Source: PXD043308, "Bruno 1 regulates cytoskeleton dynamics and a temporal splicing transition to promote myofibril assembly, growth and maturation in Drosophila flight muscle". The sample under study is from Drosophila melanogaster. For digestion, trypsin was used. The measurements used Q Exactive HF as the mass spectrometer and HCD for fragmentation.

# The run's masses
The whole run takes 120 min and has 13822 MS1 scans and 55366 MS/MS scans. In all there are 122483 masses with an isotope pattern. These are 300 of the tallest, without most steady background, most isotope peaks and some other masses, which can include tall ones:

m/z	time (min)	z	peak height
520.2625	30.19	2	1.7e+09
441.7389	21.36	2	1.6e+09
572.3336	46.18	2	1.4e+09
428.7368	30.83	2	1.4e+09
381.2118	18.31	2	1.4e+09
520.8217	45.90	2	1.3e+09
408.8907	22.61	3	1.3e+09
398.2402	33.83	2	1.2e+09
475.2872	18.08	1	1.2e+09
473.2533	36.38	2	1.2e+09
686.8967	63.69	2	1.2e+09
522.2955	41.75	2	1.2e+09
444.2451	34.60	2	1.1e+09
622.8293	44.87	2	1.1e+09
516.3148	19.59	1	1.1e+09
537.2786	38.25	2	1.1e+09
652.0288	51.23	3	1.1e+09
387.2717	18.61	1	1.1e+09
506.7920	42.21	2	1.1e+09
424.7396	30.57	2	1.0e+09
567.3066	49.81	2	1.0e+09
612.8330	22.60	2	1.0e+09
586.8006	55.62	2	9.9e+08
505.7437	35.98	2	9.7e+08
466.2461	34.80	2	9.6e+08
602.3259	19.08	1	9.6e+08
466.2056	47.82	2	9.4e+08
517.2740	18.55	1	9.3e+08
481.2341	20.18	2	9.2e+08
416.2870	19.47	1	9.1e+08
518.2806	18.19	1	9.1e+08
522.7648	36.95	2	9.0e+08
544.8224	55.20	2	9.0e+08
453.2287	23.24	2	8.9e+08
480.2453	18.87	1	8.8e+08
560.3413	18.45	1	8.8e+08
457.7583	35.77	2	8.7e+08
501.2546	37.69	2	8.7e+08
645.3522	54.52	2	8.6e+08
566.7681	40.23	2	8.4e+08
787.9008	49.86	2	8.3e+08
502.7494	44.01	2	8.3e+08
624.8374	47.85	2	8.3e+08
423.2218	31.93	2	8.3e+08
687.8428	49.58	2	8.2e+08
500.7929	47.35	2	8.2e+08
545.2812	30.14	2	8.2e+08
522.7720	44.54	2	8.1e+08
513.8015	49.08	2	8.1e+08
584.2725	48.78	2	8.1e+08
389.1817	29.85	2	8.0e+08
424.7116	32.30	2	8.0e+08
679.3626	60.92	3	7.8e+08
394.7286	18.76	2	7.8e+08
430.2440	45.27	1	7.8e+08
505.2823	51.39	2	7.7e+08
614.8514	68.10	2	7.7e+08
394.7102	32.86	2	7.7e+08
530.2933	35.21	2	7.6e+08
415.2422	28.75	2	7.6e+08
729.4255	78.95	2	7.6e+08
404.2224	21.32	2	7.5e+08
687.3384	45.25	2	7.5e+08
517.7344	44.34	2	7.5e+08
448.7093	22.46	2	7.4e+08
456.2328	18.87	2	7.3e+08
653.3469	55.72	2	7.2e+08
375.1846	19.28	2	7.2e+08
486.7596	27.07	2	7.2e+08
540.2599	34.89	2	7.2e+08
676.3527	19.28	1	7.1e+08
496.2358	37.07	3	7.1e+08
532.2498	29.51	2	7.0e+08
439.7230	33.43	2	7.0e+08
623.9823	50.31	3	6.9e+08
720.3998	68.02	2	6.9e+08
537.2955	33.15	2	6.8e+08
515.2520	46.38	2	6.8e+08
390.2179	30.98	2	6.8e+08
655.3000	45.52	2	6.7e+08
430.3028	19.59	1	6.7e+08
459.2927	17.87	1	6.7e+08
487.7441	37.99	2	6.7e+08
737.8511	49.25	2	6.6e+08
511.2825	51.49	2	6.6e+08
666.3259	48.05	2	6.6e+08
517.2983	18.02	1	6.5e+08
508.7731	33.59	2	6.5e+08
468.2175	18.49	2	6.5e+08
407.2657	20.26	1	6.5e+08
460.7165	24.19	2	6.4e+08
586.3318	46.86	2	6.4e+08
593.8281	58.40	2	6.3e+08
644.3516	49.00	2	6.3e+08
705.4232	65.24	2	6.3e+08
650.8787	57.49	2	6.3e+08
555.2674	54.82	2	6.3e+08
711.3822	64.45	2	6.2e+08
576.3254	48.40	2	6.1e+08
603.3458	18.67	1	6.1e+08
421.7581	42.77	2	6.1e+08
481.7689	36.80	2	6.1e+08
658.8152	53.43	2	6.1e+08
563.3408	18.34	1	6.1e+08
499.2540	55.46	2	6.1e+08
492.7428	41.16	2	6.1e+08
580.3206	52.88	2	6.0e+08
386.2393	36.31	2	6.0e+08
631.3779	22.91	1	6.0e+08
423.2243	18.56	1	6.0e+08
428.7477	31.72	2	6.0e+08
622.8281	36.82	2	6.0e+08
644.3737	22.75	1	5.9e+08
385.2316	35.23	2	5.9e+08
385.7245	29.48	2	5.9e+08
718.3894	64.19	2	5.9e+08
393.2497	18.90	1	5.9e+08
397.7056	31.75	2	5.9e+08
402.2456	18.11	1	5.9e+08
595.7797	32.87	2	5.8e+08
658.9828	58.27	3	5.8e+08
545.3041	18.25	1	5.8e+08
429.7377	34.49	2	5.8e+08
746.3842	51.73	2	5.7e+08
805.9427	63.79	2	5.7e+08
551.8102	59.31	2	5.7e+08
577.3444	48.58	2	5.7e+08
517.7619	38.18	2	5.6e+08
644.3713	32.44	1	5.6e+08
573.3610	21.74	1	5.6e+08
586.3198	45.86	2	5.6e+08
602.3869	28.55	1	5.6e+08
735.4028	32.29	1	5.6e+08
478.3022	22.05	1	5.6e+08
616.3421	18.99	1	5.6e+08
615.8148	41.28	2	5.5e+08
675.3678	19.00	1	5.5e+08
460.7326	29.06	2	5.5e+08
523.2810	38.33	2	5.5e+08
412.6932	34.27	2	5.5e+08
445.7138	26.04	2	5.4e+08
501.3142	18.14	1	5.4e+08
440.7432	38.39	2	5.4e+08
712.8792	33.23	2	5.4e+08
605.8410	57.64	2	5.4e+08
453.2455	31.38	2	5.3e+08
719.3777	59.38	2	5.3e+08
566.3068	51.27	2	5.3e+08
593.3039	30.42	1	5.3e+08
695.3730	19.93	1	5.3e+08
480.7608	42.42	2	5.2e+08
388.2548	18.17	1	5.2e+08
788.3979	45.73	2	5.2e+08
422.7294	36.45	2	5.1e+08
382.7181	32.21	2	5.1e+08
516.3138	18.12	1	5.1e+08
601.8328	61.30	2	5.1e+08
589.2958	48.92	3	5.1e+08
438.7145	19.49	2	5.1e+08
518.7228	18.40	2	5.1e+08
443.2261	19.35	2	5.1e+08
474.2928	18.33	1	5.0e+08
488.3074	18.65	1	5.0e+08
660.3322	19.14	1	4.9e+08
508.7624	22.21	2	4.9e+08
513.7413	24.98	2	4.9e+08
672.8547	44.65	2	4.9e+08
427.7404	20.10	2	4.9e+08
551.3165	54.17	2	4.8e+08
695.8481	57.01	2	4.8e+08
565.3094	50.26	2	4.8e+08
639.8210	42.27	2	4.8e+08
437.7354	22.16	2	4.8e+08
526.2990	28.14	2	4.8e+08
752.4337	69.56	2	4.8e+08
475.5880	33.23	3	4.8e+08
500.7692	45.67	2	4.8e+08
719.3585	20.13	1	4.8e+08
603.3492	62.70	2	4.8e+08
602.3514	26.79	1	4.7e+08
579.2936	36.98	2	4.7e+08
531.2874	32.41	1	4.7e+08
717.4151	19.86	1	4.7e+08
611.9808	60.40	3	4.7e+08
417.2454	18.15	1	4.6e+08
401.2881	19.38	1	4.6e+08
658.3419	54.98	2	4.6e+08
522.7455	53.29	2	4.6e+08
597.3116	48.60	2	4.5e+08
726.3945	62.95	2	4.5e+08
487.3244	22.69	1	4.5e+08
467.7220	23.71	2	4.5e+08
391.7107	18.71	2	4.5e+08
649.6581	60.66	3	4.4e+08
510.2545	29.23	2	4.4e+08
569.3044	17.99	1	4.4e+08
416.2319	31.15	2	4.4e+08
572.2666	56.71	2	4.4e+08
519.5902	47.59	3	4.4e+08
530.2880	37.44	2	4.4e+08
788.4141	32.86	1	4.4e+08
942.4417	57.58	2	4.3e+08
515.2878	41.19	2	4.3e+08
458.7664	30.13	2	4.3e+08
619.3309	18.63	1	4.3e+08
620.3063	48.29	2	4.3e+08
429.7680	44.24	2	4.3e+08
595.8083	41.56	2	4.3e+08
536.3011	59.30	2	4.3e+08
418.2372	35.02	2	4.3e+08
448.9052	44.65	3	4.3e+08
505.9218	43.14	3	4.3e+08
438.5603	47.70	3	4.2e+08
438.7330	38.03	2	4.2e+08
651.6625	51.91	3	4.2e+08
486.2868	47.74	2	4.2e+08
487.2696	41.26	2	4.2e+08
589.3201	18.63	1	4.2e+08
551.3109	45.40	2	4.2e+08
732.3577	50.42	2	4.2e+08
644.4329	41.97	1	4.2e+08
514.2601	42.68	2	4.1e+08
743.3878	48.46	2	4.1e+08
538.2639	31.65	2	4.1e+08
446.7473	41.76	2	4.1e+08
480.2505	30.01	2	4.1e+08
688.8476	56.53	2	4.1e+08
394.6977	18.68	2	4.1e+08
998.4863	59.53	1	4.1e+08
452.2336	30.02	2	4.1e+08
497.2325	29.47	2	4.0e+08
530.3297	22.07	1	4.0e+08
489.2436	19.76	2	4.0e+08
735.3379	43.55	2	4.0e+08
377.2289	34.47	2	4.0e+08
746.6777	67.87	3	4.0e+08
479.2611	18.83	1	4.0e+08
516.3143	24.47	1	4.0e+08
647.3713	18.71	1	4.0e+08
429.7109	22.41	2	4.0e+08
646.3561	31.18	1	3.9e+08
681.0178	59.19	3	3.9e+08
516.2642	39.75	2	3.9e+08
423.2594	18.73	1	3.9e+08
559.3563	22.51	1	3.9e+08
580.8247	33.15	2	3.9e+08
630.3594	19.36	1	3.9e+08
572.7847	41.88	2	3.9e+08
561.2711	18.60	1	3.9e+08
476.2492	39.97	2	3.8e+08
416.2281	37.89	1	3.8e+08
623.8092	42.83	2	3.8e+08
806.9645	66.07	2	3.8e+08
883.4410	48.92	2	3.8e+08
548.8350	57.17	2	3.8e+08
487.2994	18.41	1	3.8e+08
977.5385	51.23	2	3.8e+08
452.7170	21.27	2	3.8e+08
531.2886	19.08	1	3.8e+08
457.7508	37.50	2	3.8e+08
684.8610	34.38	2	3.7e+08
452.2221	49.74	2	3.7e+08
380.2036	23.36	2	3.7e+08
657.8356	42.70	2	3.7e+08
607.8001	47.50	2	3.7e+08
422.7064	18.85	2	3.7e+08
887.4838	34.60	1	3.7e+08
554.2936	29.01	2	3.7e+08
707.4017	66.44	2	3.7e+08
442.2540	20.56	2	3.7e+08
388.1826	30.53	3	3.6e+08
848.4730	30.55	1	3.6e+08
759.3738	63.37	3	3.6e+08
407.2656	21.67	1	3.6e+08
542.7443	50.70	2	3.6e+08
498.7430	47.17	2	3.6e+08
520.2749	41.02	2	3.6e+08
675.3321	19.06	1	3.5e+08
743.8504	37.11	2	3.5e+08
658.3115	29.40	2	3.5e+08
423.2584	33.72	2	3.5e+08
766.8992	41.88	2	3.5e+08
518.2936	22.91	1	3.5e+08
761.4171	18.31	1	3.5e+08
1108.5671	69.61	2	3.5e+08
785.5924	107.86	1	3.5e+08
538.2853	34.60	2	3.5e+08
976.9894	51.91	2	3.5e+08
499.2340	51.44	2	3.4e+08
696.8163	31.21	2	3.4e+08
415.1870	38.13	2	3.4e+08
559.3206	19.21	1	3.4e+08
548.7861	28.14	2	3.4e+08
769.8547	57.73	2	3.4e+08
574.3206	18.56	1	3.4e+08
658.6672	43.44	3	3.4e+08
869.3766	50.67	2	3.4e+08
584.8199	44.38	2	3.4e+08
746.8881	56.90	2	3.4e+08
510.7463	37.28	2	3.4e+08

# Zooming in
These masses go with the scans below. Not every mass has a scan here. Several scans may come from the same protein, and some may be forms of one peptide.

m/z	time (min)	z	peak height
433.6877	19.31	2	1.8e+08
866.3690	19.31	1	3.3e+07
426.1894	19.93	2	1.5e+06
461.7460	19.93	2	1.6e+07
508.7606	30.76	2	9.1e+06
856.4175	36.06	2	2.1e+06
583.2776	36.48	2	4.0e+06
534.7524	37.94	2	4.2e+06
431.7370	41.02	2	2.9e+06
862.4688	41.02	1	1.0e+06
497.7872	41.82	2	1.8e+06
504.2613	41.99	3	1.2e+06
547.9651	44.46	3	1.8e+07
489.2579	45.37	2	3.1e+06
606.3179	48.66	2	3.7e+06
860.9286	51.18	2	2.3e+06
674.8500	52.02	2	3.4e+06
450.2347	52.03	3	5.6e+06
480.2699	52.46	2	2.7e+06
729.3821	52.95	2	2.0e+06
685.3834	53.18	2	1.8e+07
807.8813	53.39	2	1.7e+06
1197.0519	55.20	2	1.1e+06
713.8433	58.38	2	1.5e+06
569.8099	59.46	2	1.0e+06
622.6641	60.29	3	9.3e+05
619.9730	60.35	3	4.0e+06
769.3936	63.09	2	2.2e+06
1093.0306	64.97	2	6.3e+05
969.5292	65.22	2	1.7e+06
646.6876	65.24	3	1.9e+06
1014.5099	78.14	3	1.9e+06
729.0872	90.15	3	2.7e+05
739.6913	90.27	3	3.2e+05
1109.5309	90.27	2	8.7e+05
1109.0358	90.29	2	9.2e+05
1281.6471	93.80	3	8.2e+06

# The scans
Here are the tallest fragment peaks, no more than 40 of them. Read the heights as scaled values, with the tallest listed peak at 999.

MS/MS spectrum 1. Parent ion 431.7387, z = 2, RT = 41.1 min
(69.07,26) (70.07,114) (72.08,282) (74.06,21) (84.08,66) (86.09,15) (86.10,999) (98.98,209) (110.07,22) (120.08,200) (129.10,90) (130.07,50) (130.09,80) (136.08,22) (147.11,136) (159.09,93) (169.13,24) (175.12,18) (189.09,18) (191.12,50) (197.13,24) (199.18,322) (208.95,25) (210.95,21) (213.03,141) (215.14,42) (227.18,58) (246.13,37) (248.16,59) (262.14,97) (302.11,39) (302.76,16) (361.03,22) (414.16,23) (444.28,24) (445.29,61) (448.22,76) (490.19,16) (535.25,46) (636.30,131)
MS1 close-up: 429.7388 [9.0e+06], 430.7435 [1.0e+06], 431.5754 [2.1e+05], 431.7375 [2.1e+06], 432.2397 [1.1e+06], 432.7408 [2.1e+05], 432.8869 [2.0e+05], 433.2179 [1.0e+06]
Matched peaks: y1 +K = 147.11 | y2 +D = 262.14 | y3 +W = 448.22 | y4 +S = 535.25 | y5 +T = 636.30 | b2 +II = 227.18 | y1-H2O = 129.10 | y1-NH3 = 130.09 | a2 = 199.18 | int TS = 189.09 | int IT-H2O = 197.13 | int IT = 215.14 | int WD = 302.11 | int TSWD = 490.19 | immonium T = 74.06 | immonium K-NH3 = 84.08 | immonium L/I = 86.10 | immonium W = 159.09
Call: IITSWDK
Reliability: 0.99

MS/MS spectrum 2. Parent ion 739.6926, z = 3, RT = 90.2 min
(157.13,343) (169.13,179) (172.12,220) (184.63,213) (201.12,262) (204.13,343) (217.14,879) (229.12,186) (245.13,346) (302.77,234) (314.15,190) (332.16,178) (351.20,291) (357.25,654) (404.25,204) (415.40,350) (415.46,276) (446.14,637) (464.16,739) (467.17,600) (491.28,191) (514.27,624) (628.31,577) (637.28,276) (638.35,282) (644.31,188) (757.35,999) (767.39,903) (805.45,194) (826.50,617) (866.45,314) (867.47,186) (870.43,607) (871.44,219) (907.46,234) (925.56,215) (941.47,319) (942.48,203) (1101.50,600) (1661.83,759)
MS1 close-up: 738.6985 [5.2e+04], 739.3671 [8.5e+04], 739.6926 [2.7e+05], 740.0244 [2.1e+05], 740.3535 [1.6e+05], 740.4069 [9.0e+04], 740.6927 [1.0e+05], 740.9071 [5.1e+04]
Matched peaks: y2 +GK = 204.13 | y3 +F = 351.20 | y4 +Y = 514.27 | y5 +N = 628.31 | y6 +E = 757.35 | y7 +I = 870.43 | y8 +A = 941.47 | y9 +C[+57.0215] = 1101.50 | b2 +ML = 245.13 | b3 +S = 332.16 | b3-H2O = 314.15 | a2 = 217.14
Call: MLSVTIDDLQC[+57.0215]AIENYFGK
Reliability: 0.99

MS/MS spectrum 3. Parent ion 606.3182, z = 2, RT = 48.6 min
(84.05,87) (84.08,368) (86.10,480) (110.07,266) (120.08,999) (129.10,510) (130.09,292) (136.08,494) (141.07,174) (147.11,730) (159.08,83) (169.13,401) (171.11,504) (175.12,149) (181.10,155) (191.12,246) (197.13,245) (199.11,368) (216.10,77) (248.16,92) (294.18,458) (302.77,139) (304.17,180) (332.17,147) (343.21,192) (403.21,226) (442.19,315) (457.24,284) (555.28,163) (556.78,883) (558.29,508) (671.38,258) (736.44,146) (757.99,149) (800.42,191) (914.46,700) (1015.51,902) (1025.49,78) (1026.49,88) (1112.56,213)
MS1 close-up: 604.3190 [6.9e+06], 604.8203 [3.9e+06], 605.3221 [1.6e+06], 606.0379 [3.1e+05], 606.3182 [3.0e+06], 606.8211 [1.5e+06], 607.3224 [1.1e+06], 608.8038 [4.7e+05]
Matched peaks: y1 +K = 147.11 | y2 +F = 294.18 | y3 +Y = 457.24 | y4 +T = 558.29 | y5 +I = 671.38 | y6 +E = 800.42 | y7 +N = 914.46 | y8 +T = 1015.51 | y9 +P = 1112.56 | y9++ = 556.78 | b2 +VP = 197.13 | y1-H2O = 129.10 | y1-NH3 = 130.09 | a2 = 169.13 | int PT-CO = 171.11 | int PT-H2O = 181.10 | int PT = 199.11 | int TN = 216.10 | int PTNE = 442.19 | int PTNEI = 555.28 | immonium E-H2O = 84.05 | immonium K-NH3 = 84.08 | immonium L/I = 86.10 | immonium F = 120.08 | immonium Y = 136.08
Call: VPTNEITYFK
Reliability: 0.99

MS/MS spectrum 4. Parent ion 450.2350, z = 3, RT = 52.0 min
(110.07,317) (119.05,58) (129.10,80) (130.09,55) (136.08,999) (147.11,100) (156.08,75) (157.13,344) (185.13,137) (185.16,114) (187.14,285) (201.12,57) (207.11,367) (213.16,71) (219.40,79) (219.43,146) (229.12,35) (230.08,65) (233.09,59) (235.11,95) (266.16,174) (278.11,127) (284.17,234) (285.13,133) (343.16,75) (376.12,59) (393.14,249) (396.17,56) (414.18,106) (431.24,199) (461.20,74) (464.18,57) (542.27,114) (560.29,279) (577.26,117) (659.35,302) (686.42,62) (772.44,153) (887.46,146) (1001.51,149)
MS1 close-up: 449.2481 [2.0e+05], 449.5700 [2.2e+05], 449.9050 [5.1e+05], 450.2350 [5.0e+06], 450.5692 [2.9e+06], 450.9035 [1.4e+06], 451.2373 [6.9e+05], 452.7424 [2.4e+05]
Matched peaks: y1 +K = 147.11 | y2 +H = 284.17 | y3 +F = 431.24 | y4 +E = 560.29 | y5 +V = 659.35 | y6 +L = 772.44 | y7 +D = 887.46 | y8 +N = 1001.51 | b2 +LA = 185.13 | b5 +YND = 577.26 | y1-H2O = 129.10 | y1-NH3 = 130.09 | y2-H2O = 266.16 | y4-H2O = 542.27 | a2 = 157.13 | int LV-CO = 185.16 | int DL-CO = 201.12 | int AY-CO = 207.11 | int LV = 213.16 | int DL = 229.12 | int ND = 230.08 | int AY = 235.11 | int YN = 278.11 | int FH = 285.13 | int NDL = 343.16 | int YND = 393.14 | int EFH-H2O = 396.17 | int EFH = 414.18 | int AYND = 464.18 | immonium H = 110.07 | immonium Y = 136.08
Call: LAYNDLVEFHK
Reliability: 0.99

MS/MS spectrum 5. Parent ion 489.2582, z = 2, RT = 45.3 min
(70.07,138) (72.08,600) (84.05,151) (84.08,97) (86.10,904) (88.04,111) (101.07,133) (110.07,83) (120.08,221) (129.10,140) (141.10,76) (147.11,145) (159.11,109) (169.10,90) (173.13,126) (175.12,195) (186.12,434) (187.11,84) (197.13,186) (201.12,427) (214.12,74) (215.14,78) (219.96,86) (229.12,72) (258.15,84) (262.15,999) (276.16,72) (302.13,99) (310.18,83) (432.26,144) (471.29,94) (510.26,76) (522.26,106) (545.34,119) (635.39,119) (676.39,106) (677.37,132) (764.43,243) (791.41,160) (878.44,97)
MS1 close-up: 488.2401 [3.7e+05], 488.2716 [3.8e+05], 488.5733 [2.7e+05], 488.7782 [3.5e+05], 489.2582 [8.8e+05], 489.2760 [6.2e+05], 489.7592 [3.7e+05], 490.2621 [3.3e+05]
Matched peaks: y1 +R = 175.12 | y4 +SGL = 432.26 | y5 +I = 545.34 | y6 +M = 676.39 | y7 +D = 791.41 | y8 +S = 878.44 | b2 +VS = 187.11 | b3 +D = 302.13 | b2-H2O = 169.10 | a2 = 159.11 | int ISG = 258.15 | immonium V = 72.08 | immonium L/I = 86.10 | immonium D = 88.04
Call: VSDMISGLR
Reliability: 0.99

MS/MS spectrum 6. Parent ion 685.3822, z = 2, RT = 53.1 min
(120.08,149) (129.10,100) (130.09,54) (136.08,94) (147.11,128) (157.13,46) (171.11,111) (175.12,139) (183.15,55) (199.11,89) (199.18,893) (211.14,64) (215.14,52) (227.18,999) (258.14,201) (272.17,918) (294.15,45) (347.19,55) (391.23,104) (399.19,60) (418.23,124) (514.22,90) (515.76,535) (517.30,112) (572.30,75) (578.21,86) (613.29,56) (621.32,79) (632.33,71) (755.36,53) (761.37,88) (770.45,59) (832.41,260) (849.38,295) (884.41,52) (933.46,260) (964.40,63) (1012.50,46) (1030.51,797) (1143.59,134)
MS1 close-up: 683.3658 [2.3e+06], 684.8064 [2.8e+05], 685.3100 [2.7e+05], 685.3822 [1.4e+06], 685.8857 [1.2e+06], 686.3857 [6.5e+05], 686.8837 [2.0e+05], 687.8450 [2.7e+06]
Matched peaks: y1 +K = 147.11 | y3 +AE = 347.19 | y4 +A = 418.23 | y5 +V = 517.30 | y6 +D = 632.33 | y7 +E = 761.37 | y8 +A = 832.41 | y9 +T = 933.46 | y10 +P = 1030.51 | y10++ = 515.76 | y11 +L = 1143.59 | y11++ = 572.30 | b2 +II = 227.18 | y1-H2O = 129.10 | y1-NH3 = 130.09 | y2-H2O = 258.14 | y10-H2O = 1012.50 | a2 = 199.18 | int VA = 171.11 | int LP-CO = 183.15 | int PT = 199.11 | int LP = 211.14 | int PTAE = 399.19 | int PTAED = 514.22 | int PTAEDV = 613.29
Call: IILPTAEDVAAEK
Reliability: 0.99

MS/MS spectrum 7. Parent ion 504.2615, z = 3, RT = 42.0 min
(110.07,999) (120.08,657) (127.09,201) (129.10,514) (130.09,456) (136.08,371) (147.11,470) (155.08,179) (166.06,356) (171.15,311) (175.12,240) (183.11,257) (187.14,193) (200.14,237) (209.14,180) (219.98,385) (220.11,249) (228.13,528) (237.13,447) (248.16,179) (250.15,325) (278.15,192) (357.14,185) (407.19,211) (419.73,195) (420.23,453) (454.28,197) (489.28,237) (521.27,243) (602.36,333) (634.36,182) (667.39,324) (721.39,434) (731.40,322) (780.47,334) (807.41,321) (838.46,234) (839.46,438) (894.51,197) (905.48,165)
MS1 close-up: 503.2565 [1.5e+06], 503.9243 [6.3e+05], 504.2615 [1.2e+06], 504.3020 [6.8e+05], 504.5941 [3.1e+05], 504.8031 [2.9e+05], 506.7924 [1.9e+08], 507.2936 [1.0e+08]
Matched peaks: y1 +K = 147.11 | y1-H2O = 129.10 | y1-NH3 = 130.09
Call: NPLPDKEAIEQEK
Reliability: 0.50
Not ruled out: another sequence or form (0.50)

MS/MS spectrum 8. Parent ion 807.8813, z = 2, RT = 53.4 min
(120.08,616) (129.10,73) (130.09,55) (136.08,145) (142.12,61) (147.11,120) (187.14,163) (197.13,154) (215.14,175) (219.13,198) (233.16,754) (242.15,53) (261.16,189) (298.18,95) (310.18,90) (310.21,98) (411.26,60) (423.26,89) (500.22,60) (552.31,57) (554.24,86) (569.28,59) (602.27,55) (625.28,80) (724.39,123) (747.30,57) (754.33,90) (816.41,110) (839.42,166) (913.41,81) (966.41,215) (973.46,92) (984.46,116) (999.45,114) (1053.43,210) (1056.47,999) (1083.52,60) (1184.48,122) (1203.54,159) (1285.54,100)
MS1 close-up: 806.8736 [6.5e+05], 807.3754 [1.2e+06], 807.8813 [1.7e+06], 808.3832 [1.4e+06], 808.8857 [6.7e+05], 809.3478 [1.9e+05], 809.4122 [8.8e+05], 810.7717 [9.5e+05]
Matched peaks: y1 +K = 147.11 | y4 +YED = 554.24 | y5 +A = 625.28 | y6 +E = 754.33 | y8 +PD = 966.41 | y9 +S = 1053.43 | y10 +M = 1184.48 | y11 +T = 1285.54 | b2 +LT = 215.14 | y1-H2O = 129.10 | y1-NH3 = 130.09 | b2-H2O = 197.13 | b3-H2O = 310.21 | b4-H2O = 411.26 | a2 = 187.14 | immonium Y = 136.08
Call: LTLTMSPDEAYEDK as its M+2 isotope
Reliability: 0.99

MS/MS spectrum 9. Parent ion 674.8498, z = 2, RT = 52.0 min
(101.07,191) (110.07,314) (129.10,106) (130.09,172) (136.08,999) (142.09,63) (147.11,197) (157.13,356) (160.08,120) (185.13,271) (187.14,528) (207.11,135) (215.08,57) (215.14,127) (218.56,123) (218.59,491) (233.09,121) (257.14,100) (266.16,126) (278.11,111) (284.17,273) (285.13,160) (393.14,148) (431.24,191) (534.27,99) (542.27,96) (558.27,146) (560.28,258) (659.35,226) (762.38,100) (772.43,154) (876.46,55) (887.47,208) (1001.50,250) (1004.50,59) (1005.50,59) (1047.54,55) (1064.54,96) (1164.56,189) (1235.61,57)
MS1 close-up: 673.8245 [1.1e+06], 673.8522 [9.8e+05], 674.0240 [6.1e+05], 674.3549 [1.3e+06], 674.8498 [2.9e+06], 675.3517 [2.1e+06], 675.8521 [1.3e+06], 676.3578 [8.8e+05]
The same neutral mass as scan 4, in a different charge state and at about the same time. Recurring here: scan 4's y1, y2, y3, y4, y5, y6, y7 and y8.
Matched peaks: y1 +K = 147.11 | y2 +H = 284.17 | y3 +F = 431.24 | y4 +E = 560.28 | y5 +V = 659.35 | y6 +L = 772.43 | y7 +D = 887.47 | y8 +N = 1001.50 | y9 +Y = 1164.56 | y10 +A = 1235.61 | b2 +LA = 185.13 | y1-H2O = 129.10 | y1-NH3 = 130.09 | y2-H2O = 266.16 | y4-H2O = 542.27 | a2 = 157.13 | int FH-CO = 257.14 | int YN = 278.11 | int FH = 285.13 | int YND = 393.14 | immonium H = 110.07 | immonium Y = 136.08
Call: LAYNDLVEFHK
Reliability: 0.99

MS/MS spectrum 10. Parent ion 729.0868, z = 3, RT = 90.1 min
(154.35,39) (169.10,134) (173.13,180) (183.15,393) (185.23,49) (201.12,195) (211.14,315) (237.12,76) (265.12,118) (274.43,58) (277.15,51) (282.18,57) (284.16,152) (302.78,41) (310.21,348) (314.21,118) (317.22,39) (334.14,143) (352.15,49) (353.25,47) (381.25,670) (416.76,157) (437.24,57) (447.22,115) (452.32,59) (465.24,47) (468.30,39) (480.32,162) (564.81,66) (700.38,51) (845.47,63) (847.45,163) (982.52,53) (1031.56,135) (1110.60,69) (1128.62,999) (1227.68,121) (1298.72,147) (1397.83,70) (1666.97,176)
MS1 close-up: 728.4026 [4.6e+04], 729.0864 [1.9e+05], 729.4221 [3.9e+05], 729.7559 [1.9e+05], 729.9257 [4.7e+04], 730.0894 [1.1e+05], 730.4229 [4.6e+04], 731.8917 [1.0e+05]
Matched peaks: y4 = 468.30 | y6 +TM = 700.38 | y7 +F = 847.45 | y9 +AI = 1031.56 | y10 +P = 1128.62 | y10++ = 564.81 | y11 +V = 1227.68 | y12 +A = 1298.72 | b2 +LS = 201.12 | b4 +TY = 465.24 | y10-H2O = 1110.60 | b3-H2O = 284.16 | b4-H2O = 447.22 | a2 = 173.13 | a4 = 437.24 | int PA = 169.10 | int LP-CO = 183.15 | int LP = 211.14 | int TY-CO = 237.12 | int TY = 265.12 | int YL = 277.15 | int PAI = 282.18 | int PIV = 310.21 | int STY-H2O = 334.14 | int STY = 352.15 | int PIVA = 381.25 | int PIVAV = 480.32
Call: LSTYLPIVAVPAIFTMLAHK
Reliability: 0.90

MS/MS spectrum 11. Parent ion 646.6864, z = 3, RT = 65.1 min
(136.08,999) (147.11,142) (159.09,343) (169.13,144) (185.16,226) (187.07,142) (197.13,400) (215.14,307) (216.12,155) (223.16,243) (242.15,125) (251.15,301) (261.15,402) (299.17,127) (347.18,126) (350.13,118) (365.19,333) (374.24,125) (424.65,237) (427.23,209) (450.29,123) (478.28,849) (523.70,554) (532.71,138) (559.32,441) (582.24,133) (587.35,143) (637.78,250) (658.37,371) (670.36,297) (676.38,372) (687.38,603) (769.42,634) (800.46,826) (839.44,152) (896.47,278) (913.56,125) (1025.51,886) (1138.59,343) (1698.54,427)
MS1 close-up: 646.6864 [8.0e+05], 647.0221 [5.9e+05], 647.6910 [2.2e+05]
Matched peaks: y1 +K = 147.11 | y2 +N = 261.15 | y3 +I = 374.24 | y5 +NA = 559.32 | y6 +Q = 687.38 | y7 +I = 800.46 | y8 +I = 913.56 | b2 +HI = 251.15 | b3 +N = 365.19 | b4 +L = 478.28 | b6 +PT = 676.38 | b7 +Y = 839.44 | b8 +G = 896.47 | b9 +E = 1025.51 | b10 +I = 1138.59 | y6-NH3 = 670.36 | b3-H2O = 347.18 | b6-H2O = 658.37 | a2 = 223.16 | a4 = 450.29 | int GE = 187.07 | int IQ = 242.15 | int NAI = 299.17 | int YGE = 350.13 | int IQNA = 427.23 | immonium Y = 136.08
Call: HINLPTYGEIIQNAINK
Reliability: 0.99

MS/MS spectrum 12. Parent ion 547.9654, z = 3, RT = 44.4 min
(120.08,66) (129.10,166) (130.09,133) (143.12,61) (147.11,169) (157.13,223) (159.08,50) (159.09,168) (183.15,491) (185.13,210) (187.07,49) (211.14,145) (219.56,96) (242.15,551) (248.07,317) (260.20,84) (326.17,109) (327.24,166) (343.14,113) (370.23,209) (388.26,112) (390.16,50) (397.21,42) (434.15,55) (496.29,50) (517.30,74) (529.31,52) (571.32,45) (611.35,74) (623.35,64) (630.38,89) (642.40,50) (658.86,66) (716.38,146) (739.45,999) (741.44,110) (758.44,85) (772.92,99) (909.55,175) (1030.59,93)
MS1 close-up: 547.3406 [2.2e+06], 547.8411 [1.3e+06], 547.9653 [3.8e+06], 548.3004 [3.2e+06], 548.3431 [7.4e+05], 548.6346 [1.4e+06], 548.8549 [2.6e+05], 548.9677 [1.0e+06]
Matched peaks: no ion series assigned
Call: not identified

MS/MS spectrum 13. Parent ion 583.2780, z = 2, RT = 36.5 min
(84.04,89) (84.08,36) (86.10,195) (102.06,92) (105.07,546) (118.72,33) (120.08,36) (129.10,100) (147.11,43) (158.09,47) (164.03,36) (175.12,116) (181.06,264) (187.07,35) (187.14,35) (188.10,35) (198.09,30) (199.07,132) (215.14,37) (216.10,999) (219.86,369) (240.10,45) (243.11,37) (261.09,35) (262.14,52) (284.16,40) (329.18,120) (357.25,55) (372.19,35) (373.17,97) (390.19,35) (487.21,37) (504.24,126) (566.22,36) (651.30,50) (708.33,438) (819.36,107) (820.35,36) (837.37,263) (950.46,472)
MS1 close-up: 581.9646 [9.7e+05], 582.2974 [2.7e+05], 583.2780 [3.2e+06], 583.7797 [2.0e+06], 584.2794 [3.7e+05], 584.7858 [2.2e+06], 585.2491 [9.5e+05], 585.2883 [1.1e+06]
Matched peaks: y1 +K = 147.11 | y2 +D = 262.14 | y3 +Q = 390.19 | y4 +N = 504.24 | y5 +F = 651.30 | y6 +G = 708.33 | y7 +E = 837.37 | y8 +L = 950.46 | b2 +SQ = 216.10 | b3 +L = 329.18 | y1-H2O = 129.10 | y3-H2O = 372.19 | y3-NH3 = 373.17 | y4-NH3 = 487.21 | y7-H2O = 819.36 | y7-NH3 = 820.35 | b2-H2O = 198.09 | b2-NH3 = 199.07 | a2 = 188.10 | int EG = 187.07 | int NQ = 243.11 | immonium E-H2O = 84.04 | immonium K-NH3 = 84.08 | immonium L/I = 86.10 | immonium E = 102.06 | immonium F = 120.08
Call: SQLEGFNQDK
Reliability: 0.99

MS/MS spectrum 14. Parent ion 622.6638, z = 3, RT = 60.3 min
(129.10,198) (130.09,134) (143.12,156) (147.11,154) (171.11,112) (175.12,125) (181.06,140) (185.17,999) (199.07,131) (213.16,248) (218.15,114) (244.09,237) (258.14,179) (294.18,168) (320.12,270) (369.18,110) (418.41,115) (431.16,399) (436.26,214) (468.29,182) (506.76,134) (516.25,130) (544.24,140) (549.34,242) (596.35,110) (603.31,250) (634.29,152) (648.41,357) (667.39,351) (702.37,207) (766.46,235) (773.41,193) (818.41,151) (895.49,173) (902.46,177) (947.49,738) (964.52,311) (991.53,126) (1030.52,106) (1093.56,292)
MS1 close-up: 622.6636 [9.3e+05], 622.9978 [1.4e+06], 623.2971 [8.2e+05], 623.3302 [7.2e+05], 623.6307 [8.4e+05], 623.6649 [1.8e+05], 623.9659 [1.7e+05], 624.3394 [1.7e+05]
Matched peaks: y1 +K = 147.11 | y2 +A = 218.15 | y5 +LHQ = 596.35 | y6 +A = 667.39 | y1-H2O = 129.10 | y1-NH3 = 130.09
Call: DARAKLDELEGALHQAK as its M+1 isotope
Reliability: 0.40
Not ruled out: another sequence or form (0.60)

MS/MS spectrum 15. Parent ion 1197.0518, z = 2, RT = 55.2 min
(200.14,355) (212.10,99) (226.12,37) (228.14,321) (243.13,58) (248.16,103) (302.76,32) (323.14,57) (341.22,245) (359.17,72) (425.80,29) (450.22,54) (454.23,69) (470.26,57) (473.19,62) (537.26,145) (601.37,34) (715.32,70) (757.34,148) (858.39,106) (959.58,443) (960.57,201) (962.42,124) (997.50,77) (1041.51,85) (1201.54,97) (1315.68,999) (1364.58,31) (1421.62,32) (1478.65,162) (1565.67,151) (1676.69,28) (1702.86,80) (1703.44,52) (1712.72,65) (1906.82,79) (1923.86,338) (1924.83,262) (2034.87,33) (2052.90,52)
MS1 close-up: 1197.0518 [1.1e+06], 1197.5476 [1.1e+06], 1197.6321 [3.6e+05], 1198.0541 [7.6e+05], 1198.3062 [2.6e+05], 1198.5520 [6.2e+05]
Matched peaks: y2 +TK = 248.16 | y4 +SD = 450.22 | y5 +S = 537.26 | y7 +GY = 757.34 | y8 +T = 858.39 | y11 +NQT = 1201.54 | y12 +Y = 1364.58 | y13 +G = 1421.62 | y14 +G = 1478.65 | y15 +S = 1565.67 | y16 +F = 1712.72 | y18 +PN = 1923.86 | y18++ = 962.42 | y19 +E = 2052.90 | b2 +NL = 228.14 | b3 +I = 341.22 | b4 +E = 470.26 | y18-NH3 = 1906.82 | y19-H2O = 2034.87 | a2 = 200.14 | int PN = 212.10 | int IE = 243.13 | int PNF = 359.17 | int IEPN = 454.23
Call: NLIEPNFSGGYNQTTGYSSDTK
Reliability: 0.99

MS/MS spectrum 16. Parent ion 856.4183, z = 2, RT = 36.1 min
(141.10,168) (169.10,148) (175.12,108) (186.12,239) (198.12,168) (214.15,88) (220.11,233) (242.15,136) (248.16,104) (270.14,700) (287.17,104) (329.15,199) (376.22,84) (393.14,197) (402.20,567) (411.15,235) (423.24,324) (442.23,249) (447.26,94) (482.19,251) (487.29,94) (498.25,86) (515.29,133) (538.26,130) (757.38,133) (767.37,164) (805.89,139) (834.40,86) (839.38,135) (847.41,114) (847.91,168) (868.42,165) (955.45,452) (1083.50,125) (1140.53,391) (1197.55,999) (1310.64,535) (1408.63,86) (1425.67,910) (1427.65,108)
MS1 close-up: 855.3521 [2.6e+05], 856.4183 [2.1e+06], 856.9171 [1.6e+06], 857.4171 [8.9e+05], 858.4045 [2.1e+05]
Matched peaks: y1 +R = 175.12 | y3 +FT = 423.24 | y4 +D = 538.26 | y6 +TQ = 767.37 | y7 +T = 868.42 | y8 +S = 955.45 | y9 +Q = 1083.50 | y10 +G = 1140.53 | y11 +G = 1197.55 | y12 +L = 1310.64 | y13 +D = 1425.67 | y14++ +K[+57.0215] = 805.89 | b2 +TK[+57.0215] = 287.17 | b3 +D = 402.20 | b4 +L = 515.29 | b7 +GGQ = 757.38 | y13-NH3 = 1408.63 | b2-NH3 = 270.14 | b4-NH3 = 498.25 | a4 = 487.29 | precursor-H2O++ = 847.41 | precursor-NH3++ = 847.91
Call: TK[+57.0215]DLGGQSTTQDFTR
Reliability: 0.70
Not ruled out: [+57.0215]-TKDLGGQSTTQDFTR (0.05); another sequence or form (0.25)
The peaks do not settle the modification site.

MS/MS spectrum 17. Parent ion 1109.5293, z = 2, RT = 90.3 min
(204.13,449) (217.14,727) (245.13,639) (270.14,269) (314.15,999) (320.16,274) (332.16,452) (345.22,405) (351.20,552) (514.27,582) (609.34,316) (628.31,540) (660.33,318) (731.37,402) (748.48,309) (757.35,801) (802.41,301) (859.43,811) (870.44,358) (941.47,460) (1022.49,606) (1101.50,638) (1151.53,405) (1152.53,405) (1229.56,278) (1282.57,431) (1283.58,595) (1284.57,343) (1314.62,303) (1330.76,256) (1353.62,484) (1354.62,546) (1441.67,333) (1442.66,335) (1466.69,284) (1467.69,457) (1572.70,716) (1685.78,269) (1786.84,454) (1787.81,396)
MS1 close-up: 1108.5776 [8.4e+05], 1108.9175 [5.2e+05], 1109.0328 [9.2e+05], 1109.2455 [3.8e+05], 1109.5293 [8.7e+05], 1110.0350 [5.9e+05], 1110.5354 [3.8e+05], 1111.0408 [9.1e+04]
Matched peaks: y2 +GK = 204.13 | y3 +F = 351.20 | y4 +Y = 514.27 | y5 +N = 628.31 | y6 +E = 757.35 | y7 +I = 870.44 | y8 +A = 941.47 | y9 +C[+57.0215] = 1101.50 | y10 +Q = 1229.56 | y13 +DDL = 1572.70 | y14 +I = 1685.78 | y15 +T = 1786.84 | b2 +ML = 245.13 | b3 +S = 332.16 | b3-H2O = 314.15 | a2 = 217.14
Call: MLSVTIDDLQC[+57.0215]AIENYFGK as its M+1 isotope
Reliability: 0.99

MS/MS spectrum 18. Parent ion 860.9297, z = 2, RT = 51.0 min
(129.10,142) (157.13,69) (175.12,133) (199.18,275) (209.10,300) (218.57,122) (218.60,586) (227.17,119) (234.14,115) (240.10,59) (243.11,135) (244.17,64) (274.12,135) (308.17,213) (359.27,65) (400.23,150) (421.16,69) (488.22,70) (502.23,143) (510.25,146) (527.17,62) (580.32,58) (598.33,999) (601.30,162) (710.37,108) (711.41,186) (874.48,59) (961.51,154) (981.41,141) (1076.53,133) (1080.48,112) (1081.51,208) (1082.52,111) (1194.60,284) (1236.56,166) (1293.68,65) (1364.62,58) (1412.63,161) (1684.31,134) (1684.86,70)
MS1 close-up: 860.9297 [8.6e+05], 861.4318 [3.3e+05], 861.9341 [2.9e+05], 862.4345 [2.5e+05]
Matched peaks: y2 +SK = 234.14 | y4 +FE = 510.25 | y6 +SL = 710.37 | y9 +DQQ = 1081.51 | y10 +I = 1194.60 | y11 +V = 1293.68 | y1-H2O = 129.10
Call: ANQNVIDQQSLFESK
Reliability: 0.90
Probably mixed in: LLEQC[+57.0215]DSYIPTPQR (2+), giving y1 = 175.12 | b2 = 227.17 | y3 = 400.23 | y5 = 598.33 | y6 = 711.41 | y7 = 874.48 | y8 = 961.51 | y9 = 1076.53 | y10 = 1236.56 | y11 = 1364.62

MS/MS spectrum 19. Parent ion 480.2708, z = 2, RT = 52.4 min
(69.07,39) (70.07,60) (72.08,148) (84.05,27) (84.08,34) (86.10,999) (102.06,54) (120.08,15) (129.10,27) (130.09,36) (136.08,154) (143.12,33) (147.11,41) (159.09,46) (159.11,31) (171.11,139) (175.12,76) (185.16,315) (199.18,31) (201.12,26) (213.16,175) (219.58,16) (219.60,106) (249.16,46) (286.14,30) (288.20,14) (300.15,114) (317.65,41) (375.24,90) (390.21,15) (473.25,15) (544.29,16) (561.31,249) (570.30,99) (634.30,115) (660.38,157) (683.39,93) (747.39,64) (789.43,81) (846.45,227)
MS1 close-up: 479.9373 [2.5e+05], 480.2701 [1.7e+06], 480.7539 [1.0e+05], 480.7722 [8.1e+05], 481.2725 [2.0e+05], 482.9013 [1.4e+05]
Matched peaks: y1 +R = 175.12 | y2 +L = 288.20 | y3 +S = 375.24 | y4 +W = 561.31 | y5 +V = 660.38 | y6 +E = 789.43 | y7 +G = 846.45 | b2 +IG = 171.11 | b3 +E = 300.15 | y4-NH3 = 544.29 | a2 = 143.12 | int SL = 201.12 | int GEV = 286.14 | immonium V = 72.08 | immonium E-H2O = 84.05 | immonium L/I = 86.10 | immonium E = 102.06 | immonium W = 159.09
Call: IGEVWSLR
Reliability: 0.99

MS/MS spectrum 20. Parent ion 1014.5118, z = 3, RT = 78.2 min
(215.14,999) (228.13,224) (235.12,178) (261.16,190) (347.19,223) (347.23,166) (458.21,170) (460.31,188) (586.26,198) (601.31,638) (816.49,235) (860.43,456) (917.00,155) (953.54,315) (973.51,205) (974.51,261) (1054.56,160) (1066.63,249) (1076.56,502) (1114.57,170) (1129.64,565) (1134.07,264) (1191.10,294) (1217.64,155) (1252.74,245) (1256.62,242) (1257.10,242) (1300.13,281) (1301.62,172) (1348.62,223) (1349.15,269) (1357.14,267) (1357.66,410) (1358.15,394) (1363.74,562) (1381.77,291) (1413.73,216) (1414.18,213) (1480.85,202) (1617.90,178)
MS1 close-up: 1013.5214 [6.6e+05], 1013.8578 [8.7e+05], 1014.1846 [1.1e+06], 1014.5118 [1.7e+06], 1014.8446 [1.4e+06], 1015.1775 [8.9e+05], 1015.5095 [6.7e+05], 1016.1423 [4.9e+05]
Matched peaks: y3 +SLK = 347.23 | y4 +L = 460.31 | y7 +NLE = 816.49 | y8 +H = 953.54 | y9 +L = 1066.63 | y11 +SV = 1252.74 | y12 +E = 1381.77 | y13 +V = 1480.85 | y14 +H = 1617.90 | y16++ +SQ = 917.00 | y17++ +D = 974.51 | y19++ +GF = 1076.56 | y20++ +D = 1134.07 | y21++ +N = 1191.10 | y22++ +M = 1256.62 | y23++ +S = 1300.13 | y24++ +N = 1357.14 | b2 +TI = 215.14 | y12-H2O = 1363.74 | y24-NH3++ = 1348.62 | int IN = 228.13
Call: TIINSMNDGFDSQHVESVLHNLELSLK as its M+1 isotope
Reliability: 0.90
Not ruled out: TIIN[+0.9840]SMNDGFDSQHVESVLHNLELSLK (0.05)
Either deamidation, or the instrument picked a heavier isotope.

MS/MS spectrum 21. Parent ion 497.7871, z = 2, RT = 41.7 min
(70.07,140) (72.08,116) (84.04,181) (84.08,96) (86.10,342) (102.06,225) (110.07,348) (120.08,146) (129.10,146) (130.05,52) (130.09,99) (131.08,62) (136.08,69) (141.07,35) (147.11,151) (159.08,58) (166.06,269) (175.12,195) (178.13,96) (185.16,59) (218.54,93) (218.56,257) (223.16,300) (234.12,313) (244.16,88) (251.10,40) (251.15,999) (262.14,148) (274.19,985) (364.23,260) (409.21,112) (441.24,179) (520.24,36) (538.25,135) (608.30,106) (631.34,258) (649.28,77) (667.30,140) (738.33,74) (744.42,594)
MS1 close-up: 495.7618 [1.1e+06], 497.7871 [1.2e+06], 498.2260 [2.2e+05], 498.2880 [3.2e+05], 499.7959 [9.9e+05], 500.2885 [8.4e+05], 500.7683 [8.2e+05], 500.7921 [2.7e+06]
Matched peaks: y1 +R = 175.12 | y2 +V = 274.19 | y5 +IED = 631.34 | y6 +L = 744.42 | y7++ +H = 441.24 | b2 +LH = 251.15 | b3 +L = 364.23 | a2 = 223.16 | immonium V = 72.08 | immonium E-H2O = 84.04 | immonium L/I = 86.10 | immonium E = 102.06 | immonium H = 110.07
Call: LHLIEDVR
Reliability: 0.99

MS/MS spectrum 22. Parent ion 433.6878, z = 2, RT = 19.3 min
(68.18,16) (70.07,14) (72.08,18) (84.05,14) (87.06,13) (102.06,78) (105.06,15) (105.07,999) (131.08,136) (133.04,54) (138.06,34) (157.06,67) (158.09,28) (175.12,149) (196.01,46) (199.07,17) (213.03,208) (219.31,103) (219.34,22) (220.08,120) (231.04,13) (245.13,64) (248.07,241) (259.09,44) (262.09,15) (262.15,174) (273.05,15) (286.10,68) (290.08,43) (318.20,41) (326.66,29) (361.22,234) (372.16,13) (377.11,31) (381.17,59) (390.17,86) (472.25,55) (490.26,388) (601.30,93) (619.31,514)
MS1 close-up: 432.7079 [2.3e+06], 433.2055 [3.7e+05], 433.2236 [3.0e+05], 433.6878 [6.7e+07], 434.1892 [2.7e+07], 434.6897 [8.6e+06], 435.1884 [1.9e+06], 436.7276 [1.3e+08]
Matched peaks: y1 +R = 175.12 | y2 +S = 262.15 | y3 +V = 361.22 | y4 +E = 490.26 | y5 +E = 619.31 | y6++ +C[+57.0215] = 390.17 | b2 +SC[+57.0215] = 248.07 | b3 +E = 377.11 | y1-NH3 = 158.09 | y2-NH3 = 245.13 | y4-H2O = 472.25 | y5-H2O = 601.30 | y6-H2O++ = 381.17 | a2 = 220.08 | int EE = 259.09 | int C[+57.0215]E-CO = 262.09 | int C[+57.0215]E = 290.08 | immonium V = 72.08 | immonium E-H2O = 84.05 | immonium E = 102.06 | immonium C(cam) = 133.04
Call: SC[+57.0215]EEVSR
Reliability: 0.99

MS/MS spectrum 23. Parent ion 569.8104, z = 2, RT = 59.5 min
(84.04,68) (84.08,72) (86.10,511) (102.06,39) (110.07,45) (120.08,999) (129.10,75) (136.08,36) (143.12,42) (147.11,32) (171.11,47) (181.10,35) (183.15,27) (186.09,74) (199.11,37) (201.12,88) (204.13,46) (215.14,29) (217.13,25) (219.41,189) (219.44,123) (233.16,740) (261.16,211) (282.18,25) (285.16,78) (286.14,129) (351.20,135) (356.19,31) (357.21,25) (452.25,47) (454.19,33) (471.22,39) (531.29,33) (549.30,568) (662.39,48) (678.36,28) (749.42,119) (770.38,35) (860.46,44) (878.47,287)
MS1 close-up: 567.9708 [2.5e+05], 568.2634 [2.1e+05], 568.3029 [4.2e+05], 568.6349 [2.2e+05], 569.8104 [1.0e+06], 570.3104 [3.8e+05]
Matched peaks: y1 +K = 147.11 | y2 +G = 204.13 | y3 +F = 351.20 | y4 +T = 452.25 | y5 +P = 549.30 | y6 +L = 662.39 | y7 +S = 749.42 | y8 +E = 878.47 | b2 +FL = 261.16 | y1-H2O = 129.10 | y5-H2O = 531.29 | y8-H2O = 860.46 | a2 = 233.16 | int PT-CO = 171.11 | int PT-H2O = 181.10 | int PT = 199.11 | int SL = 201.12 | immonium E-H2O = 84.04 | immonium K-NH3 = 84.08 | immonium L/I = 86.10 | immonium E = 102.06 | immonium F = 120.08
Call: FLESLPTFGK
Reliability: 0.99

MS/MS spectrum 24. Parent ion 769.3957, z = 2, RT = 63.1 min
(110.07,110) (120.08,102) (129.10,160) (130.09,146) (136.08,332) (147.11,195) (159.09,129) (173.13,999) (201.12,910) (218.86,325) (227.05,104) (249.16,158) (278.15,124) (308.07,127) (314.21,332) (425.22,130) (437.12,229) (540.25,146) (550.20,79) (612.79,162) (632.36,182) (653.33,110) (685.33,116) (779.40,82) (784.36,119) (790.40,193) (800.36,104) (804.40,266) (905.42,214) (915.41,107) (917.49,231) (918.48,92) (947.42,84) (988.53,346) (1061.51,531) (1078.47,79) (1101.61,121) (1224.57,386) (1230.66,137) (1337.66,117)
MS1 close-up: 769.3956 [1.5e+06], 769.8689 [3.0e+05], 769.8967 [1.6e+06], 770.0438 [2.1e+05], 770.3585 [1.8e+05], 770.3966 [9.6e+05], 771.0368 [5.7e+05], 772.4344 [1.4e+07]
Matched peaks: y1 +K = 147.11 | y2 +M = 278.15 | y3 +F = 425.22 | y4 +D = 540.25 | y5 +I = 653.33 | y6 +H = 790.40 | y7 +D = 905.42 | y9 +GV = 1061.51 | y10 +Y = 1224.57 | y10++ = 612.79 | y11 +L = 1337.66 | b2 +SL = 201.12 | b3 +L = 314.21 | y1-H2O = 129.10 | y1-NH3 = 130.09 | a2 = 173.13 | immonium H = 110.07 | immonium F = 120.08 | immonium Y = 136.08
Call: SLLYGVDHIDFMK
Reliability: 0.90

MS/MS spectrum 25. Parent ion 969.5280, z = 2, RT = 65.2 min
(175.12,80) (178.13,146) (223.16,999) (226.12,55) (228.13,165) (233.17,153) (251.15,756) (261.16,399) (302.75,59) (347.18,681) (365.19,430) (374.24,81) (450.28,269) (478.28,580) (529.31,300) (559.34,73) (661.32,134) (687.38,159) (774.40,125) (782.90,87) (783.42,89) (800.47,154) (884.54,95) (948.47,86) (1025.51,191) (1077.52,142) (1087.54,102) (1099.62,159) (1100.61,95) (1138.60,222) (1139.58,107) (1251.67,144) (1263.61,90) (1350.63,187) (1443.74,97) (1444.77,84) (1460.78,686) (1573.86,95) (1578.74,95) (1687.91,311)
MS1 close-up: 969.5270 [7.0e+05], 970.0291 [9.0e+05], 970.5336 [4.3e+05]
The same neutral mass as scan 11, at another charge and at about the same time. Recurring here: scan 11's b3, b4, b9, b10, y2, y3, y6 and y7.
Matched peaks: y2 +NK = 261.16 | y3 +I = 374.24 | y6 +QNA = 687.38 | y7 +I = 800.47 | y10 +GEI = 1099.62 | y13 +PTY = 1460.78 | y14 +L = 1573.86 | y15 +N = 1687.91 | b2 +HI = 251.15 | b3 +N = 365.19 | b4 +L = 478.28 | b9 = 1025.51 | b10 +I = 1138.60 | b11 +I = 1251.67 | b14++ +QNA = 782.90 | y13-NH3 = 1443.74 | b3-H2O = 347.18 | b14-NH3++ = 774.40 | a2 = 223.16 | a4 = 450.28 | int IN = 228.13 | int PTYGEI = 661.32
Call: HINLPTYGEIIQNAINK
Reliability: 0.99

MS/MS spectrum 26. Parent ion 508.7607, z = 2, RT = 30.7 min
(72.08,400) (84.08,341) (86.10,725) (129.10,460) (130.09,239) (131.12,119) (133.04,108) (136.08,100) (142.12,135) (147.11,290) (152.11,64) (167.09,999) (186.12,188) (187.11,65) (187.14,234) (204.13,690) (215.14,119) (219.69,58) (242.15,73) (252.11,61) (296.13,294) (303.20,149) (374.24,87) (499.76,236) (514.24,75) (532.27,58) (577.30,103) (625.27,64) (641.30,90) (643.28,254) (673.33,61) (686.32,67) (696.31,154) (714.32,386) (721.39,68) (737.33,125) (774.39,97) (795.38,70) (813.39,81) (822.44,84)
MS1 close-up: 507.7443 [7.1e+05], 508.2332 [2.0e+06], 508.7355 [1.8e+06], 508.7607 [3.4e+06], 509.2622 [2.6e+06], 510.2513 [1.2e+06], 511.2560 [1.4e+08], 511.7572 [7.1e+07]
Matched peaks: y1 +K = 147.11 | y2 +G = 204.13 | y3 +V = 303.20 | y4 +A = 374.24 | y7 +FAE = 721.39 | y8 +T = 822.44 | b2 +H[+57.0215]T = 296.13 | b4 +FA = 514.24 | b5 +E = 643.28 | b6 +A = 714.32 | b7 +V = 813.39 | y1-H2O = 129.10 | y1-NH3 = 130.09 | y2-H2O = 186.12 | y2-NH3 = 187.11 | b5-H2O = 625.27 | b6-H2O = 696.31 | b7-H2O = 795.38 | a1 = 167.09 | a6 = 686.32 | precursor-H2O++ = 499.76 | immonium V = 72.08 | immonium K-NH3 = 84.08
Call: H[+57.0215]TFAEAVGK
Reliability: 0.55
Not ruled out: [+57.0215]-HTFAEAVGK (0.35)
The peaks do not settle the modification site.

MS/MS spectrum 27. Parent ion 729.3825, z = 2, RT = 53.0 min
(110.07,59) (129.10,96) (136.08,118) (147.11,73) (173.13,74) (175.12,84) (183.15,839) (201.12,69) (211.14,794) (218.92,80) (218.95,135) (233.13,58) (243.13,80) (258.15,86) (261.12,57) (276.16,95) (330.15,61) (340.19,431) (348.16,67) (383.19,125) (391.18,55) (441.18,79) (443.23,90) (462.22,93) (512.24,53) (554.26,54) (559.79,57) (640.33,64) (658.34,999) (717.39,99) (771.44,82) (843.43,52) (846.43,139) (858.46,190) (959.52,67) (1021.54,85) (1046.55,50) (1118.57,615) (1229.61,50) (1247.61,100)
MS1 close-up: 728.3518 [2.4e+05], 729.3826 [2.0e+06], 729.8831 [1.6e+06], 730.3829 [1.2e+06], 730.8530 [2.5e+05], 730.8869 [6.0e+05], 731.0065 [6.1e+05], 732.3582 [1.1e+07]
Matched peaks: y1 +K = 147.11 | y2 +E = 276.16 | y3 +D = 391.18 | y4 +A = 462.22 | y6 +PV = 658.34 | y8 +SI = 858.46 | y10 +PY = 1118.57 | y10++ = 559.79 | y11 +E = 1247.61 | b2 +PL = 211.14 | b3 +E = 340.19 | y1-H2O = 129.10 | y2-H2O = 258.15 | y6-H2O = 640.33 | y11-H2O = 1229.61 | a2 = 183.15 | int SI-CO = 173.13 | int SI = 201.12 | int PY-CO = 233.13 | int LE = 243.13 | int PY = 261.12 | int PYS-H2O = 330.15 | int PYS = 348.16 | int PVAD = 383.19 | int PVADE = 512.24 | immonium Y = 136.08
Call: PLEPYSIPVADEK
Reliability: 0.99

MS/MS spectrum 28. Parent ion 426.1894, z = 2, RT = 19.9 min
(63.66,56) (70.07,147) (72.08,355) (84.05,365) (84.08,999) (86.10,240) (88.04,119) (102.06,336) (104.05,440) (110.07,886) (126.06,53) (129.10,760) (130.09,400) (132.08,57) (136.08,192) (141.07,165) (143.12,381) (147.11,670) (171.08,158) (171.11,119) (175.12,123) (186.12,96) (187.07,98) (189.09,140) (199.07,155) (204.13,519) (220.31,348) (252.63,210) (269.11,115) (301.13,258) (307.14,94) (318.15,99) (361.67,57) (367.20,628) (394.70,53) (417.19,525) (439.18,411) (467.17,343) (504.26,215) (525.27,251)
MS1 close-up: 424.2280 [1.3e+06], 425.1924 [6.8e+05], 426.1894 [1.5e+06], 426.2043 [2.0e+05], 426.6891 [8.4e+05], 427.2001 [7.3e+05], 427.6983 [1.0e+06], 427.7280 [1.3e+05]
Matched peaks: y1 +K = 147.11 | y2 +G = 204.13 | y3 +Y = 367.20 | y4 +H = 504.26 | y4++ = 252.63 | y5++ +M = 318.15 | y6++ +S = 361.67 | y1-H2O = 129.10 | y1-NH3 = 130.09 | y2-H2O = 186.12 | b2-H2O = 199.07 | b4-H2O = 467.17 | a1 = 102.06 | a2 = 189.09 | precursor-H2O++ = 417.19 | int MH = 269.11 | int HY = 301.13 | immonium E-H2O = 84.05 | immonium K-NH3 = 84.08 | immonium M = 104.05 | immonium H = 110.07 | immonium Y = 136.08
Call: ESMHYGK
Reliability: 0.99

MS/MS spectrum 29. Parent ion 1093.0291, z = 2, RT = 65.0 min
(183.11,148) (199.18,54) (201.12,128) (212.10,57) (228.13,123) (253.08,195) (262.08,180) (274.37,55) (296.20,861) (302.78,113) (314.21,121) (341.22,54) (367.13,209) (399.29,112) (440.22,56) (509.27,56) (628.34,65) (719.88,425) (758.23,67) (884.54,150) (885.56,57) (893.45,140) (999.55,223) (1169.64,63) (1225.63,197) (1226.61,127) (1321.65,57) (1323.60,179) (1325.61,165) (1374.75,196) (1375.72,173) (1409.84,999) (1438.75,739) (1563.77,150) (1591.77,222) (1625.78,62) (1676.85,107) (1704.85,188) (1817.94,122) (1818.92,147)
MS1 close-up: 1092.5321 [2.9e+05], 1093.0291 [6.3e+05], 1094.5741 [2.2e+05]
Matched peaks: y2 +M[+15.9949]S = 253.08 | y3 +N = 367.13 | b15 = 1591.77 | b16 +I = 1704.85 | b17 +L = 1817.94 | a2 = 201.12 | a15 = 1563.77 | a16 = 1676.85
Call: DLGGQSTTQDFTRAIILNM[+15.9949]S as its M+1 isotope
Reliability: 0.55
Not ruled out: another sequence or form (0.45)

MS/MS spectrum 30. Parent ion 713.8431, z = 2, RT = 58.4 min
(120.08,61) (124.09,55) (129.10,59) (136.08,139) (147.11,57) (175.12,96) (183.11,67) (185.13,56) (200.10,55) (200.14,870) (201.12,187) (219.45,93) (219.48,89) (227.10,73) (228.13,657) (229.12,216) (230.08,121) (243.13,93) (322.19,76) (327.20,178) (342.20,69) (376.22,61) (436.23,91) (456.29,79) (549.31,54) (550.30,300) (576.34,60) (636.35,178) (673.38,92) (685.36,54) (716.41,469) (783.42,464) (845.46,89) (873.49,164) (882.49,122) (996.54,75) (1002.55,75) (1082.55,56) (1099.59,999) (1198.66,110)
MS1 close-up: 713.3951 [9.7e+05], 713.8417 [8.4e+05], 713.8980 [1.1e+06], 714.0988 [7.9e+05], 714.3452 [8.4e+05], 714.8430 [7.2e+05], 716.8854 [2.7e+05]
Matched peaks: y1 +R = 175.12 | y2 +F = 322.19 | y3 +N = 436.23 | y4 +I = 549.31 | y5 +S = 636.35 | y6 +F = 783.42 | y7 +V = 882.49 | y8 +N = 996.54 | b2 +ND = 230.08 | immonium F = 120.08
Call: NDSNNVFSINFR
Reliability: 0.99

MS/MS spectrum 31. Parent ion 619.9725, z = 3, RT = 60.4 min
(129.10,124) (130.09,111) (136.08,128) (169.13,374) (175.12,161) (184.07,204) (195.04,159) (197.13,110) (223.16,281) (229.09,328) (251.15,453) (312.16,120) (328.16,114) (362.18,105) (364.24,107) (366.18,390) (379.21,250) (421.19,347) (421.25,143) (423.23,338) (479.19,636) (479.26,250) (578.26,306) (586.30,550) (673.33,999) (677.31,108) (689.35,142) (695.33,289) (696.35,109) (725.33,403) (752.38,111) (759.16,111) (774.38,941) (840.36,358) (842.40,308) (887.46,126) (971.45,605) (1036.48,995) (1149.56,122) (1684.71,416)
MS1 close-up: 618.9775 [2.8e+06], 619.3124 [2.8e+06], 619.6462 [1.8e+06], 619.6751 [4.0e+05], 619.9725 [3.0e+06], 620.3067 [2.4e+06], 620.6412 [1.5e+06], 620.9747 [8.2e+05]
Matched peaks: y1 +R = 175.12 | y3 +TF = 423.23 | y4 +Y = 586.30 | y5 +S = 673.33 | y6 +T = 774.38 | y7 +L = 887.46 | b3 +VEH = 366.18 | b4 +I = 479.26 | b6 +SE = 695.33 | b7 +F = 842.40 | b8 +E = 971.45 | y5-H2O++ = 328.16 | int HI-CO = 223.16 | int HI = 251.15 | immonium Y = 136.08
Call: VEHISEFELTSYTFR
Reliability: 0.99

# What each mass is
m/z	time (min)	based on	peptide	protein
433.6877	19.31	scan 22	SC[+57.0215]EEVSR	Idh3b
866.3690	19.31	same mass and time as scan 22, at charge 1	SC[+57.0215]EEVSR	Idh3b
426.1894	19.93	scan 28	ESMHYGK	CG3107
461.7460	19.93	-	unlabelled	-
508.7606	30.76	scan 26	H[+57.0215]TFAEAVGK (site uncertain)	Idh3b
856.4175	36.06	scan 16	TK[+57.0215]DLGGQSTTQDFTR (uncertain)	Idh3b, if the peptide is right
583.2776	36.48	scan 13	SQLEGFNQDK	MIP21378p (D5AEL7)
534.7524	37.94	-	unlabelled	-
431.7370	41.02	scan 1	IITSWDK	Tmem126
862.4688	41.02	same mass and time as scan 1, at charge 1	IITSWDK	Tmem126
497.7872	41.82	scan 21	LHLIEDVR	CG3107
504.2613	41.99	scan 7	NPLPDKEAIEQEK (only a guess)	MIP21378p (D5AEL7), if the peptide is right
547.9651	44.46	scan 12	unlabelled	-
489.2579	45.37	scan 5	VSDMISGLR	CG3107
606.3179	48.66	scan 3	VPTNEITYFK	CG3107
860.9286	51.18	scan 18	ANQNVIDQQSLFESK	CG3107
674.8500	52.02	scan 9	LAYNDLVEFHK	CG3107
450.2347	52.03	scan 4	LAYNDLVEFHK	CG3107
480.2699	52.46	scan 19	IGEVWSLR	Tmem126
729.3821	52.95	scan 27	PLEPYSIPVADEK	GH07444p (Q9VZF1)
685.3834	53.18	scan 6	IILPTAEDVAAEK	MIP21378p (D5AEL7)
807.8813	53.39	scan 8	LTLTMSPDEAYEDK as its M+2 isotope	CG3107
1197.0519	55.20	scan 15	NLIEPNFSGGYNQTTGYSSDTK	CG3107
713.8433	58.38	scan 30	NDSNNVFSINFR	CG3107
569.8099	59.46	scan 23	FLESLPTFGK	CG3107
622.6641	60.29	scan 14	DARAKLDELEGALHQAK as its M+1 isotope (only a guess)	-
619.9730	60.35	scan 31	VEHISEFELTSYTFR	CG3107
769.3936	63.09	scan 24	SLLYGVDHIDFMK	CG3107
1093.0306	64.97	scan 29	DLGGQSTTQDFTRAIILNM[+15.9949]S as its M+1 isotope (uncertain)	Idh3b, if the peptide is right
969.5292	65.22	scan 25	HINLPTYGEIIQNAINK	Idh3b
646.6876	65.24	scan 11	HINLPTYGEIIQNAINK	Idh3b
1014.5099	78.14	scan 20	TIINSMNDGFDSQHVESVLHNLELSLK as its M+1 isotope	CG3107
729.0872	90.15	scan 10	LSTYLPIVAVPAIFTMLAHK	Tmem126
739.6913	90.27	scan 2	MLSVTIDDLQC[+57.0215]AIENYFGK	CG3107
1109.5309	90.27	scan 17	MLSVTIDDLQC[+57.0215]AIENYFGK as its M+1 isotope	CG3107
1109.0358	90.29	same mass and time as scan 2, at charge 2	MLSVTIDDLQC[+57.0215]AIENYFGK	CG3107
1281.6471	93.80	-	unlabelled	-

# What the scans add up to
- Scans 1, 10 and 19: 3 peptides of Transmembrane protein 126 (Tmem126, Q9VLM7). These scans cover residues 30-44 and 77-96 of its 223 residues.
- Scans 2, 3, 4, 5, 8, 9, 15, 17, 18, 20, 21, 23, 24, 28, 30 and 31: 14 peptides of Presequence protease, mitochondrial (CG3107, Q9V9E3). These scans cover residues 78-92, 106-117, 269-279, 389-410, 436-462, 492-500, 525-538, 614-623, 674-681, 762-774, 823-832, 936-950 and 987-1012 of its 1034 residues.
- Scans 6 and 13: 2 peptides of MIP21378p (D5AEL7). These scans cover residues 20-29 and 39-51 of its 129 residues. Scan 7 may belong here too.
- Scans 11, 22, 25 and 26: 3 peptides of Isocitric dehydrogenase subunit beta (Idh3b, Q9VD58). These scans cover residues 221-227, 298-306 and 324-340 of its 370 residues. Scans 16 and 29 may belong here too.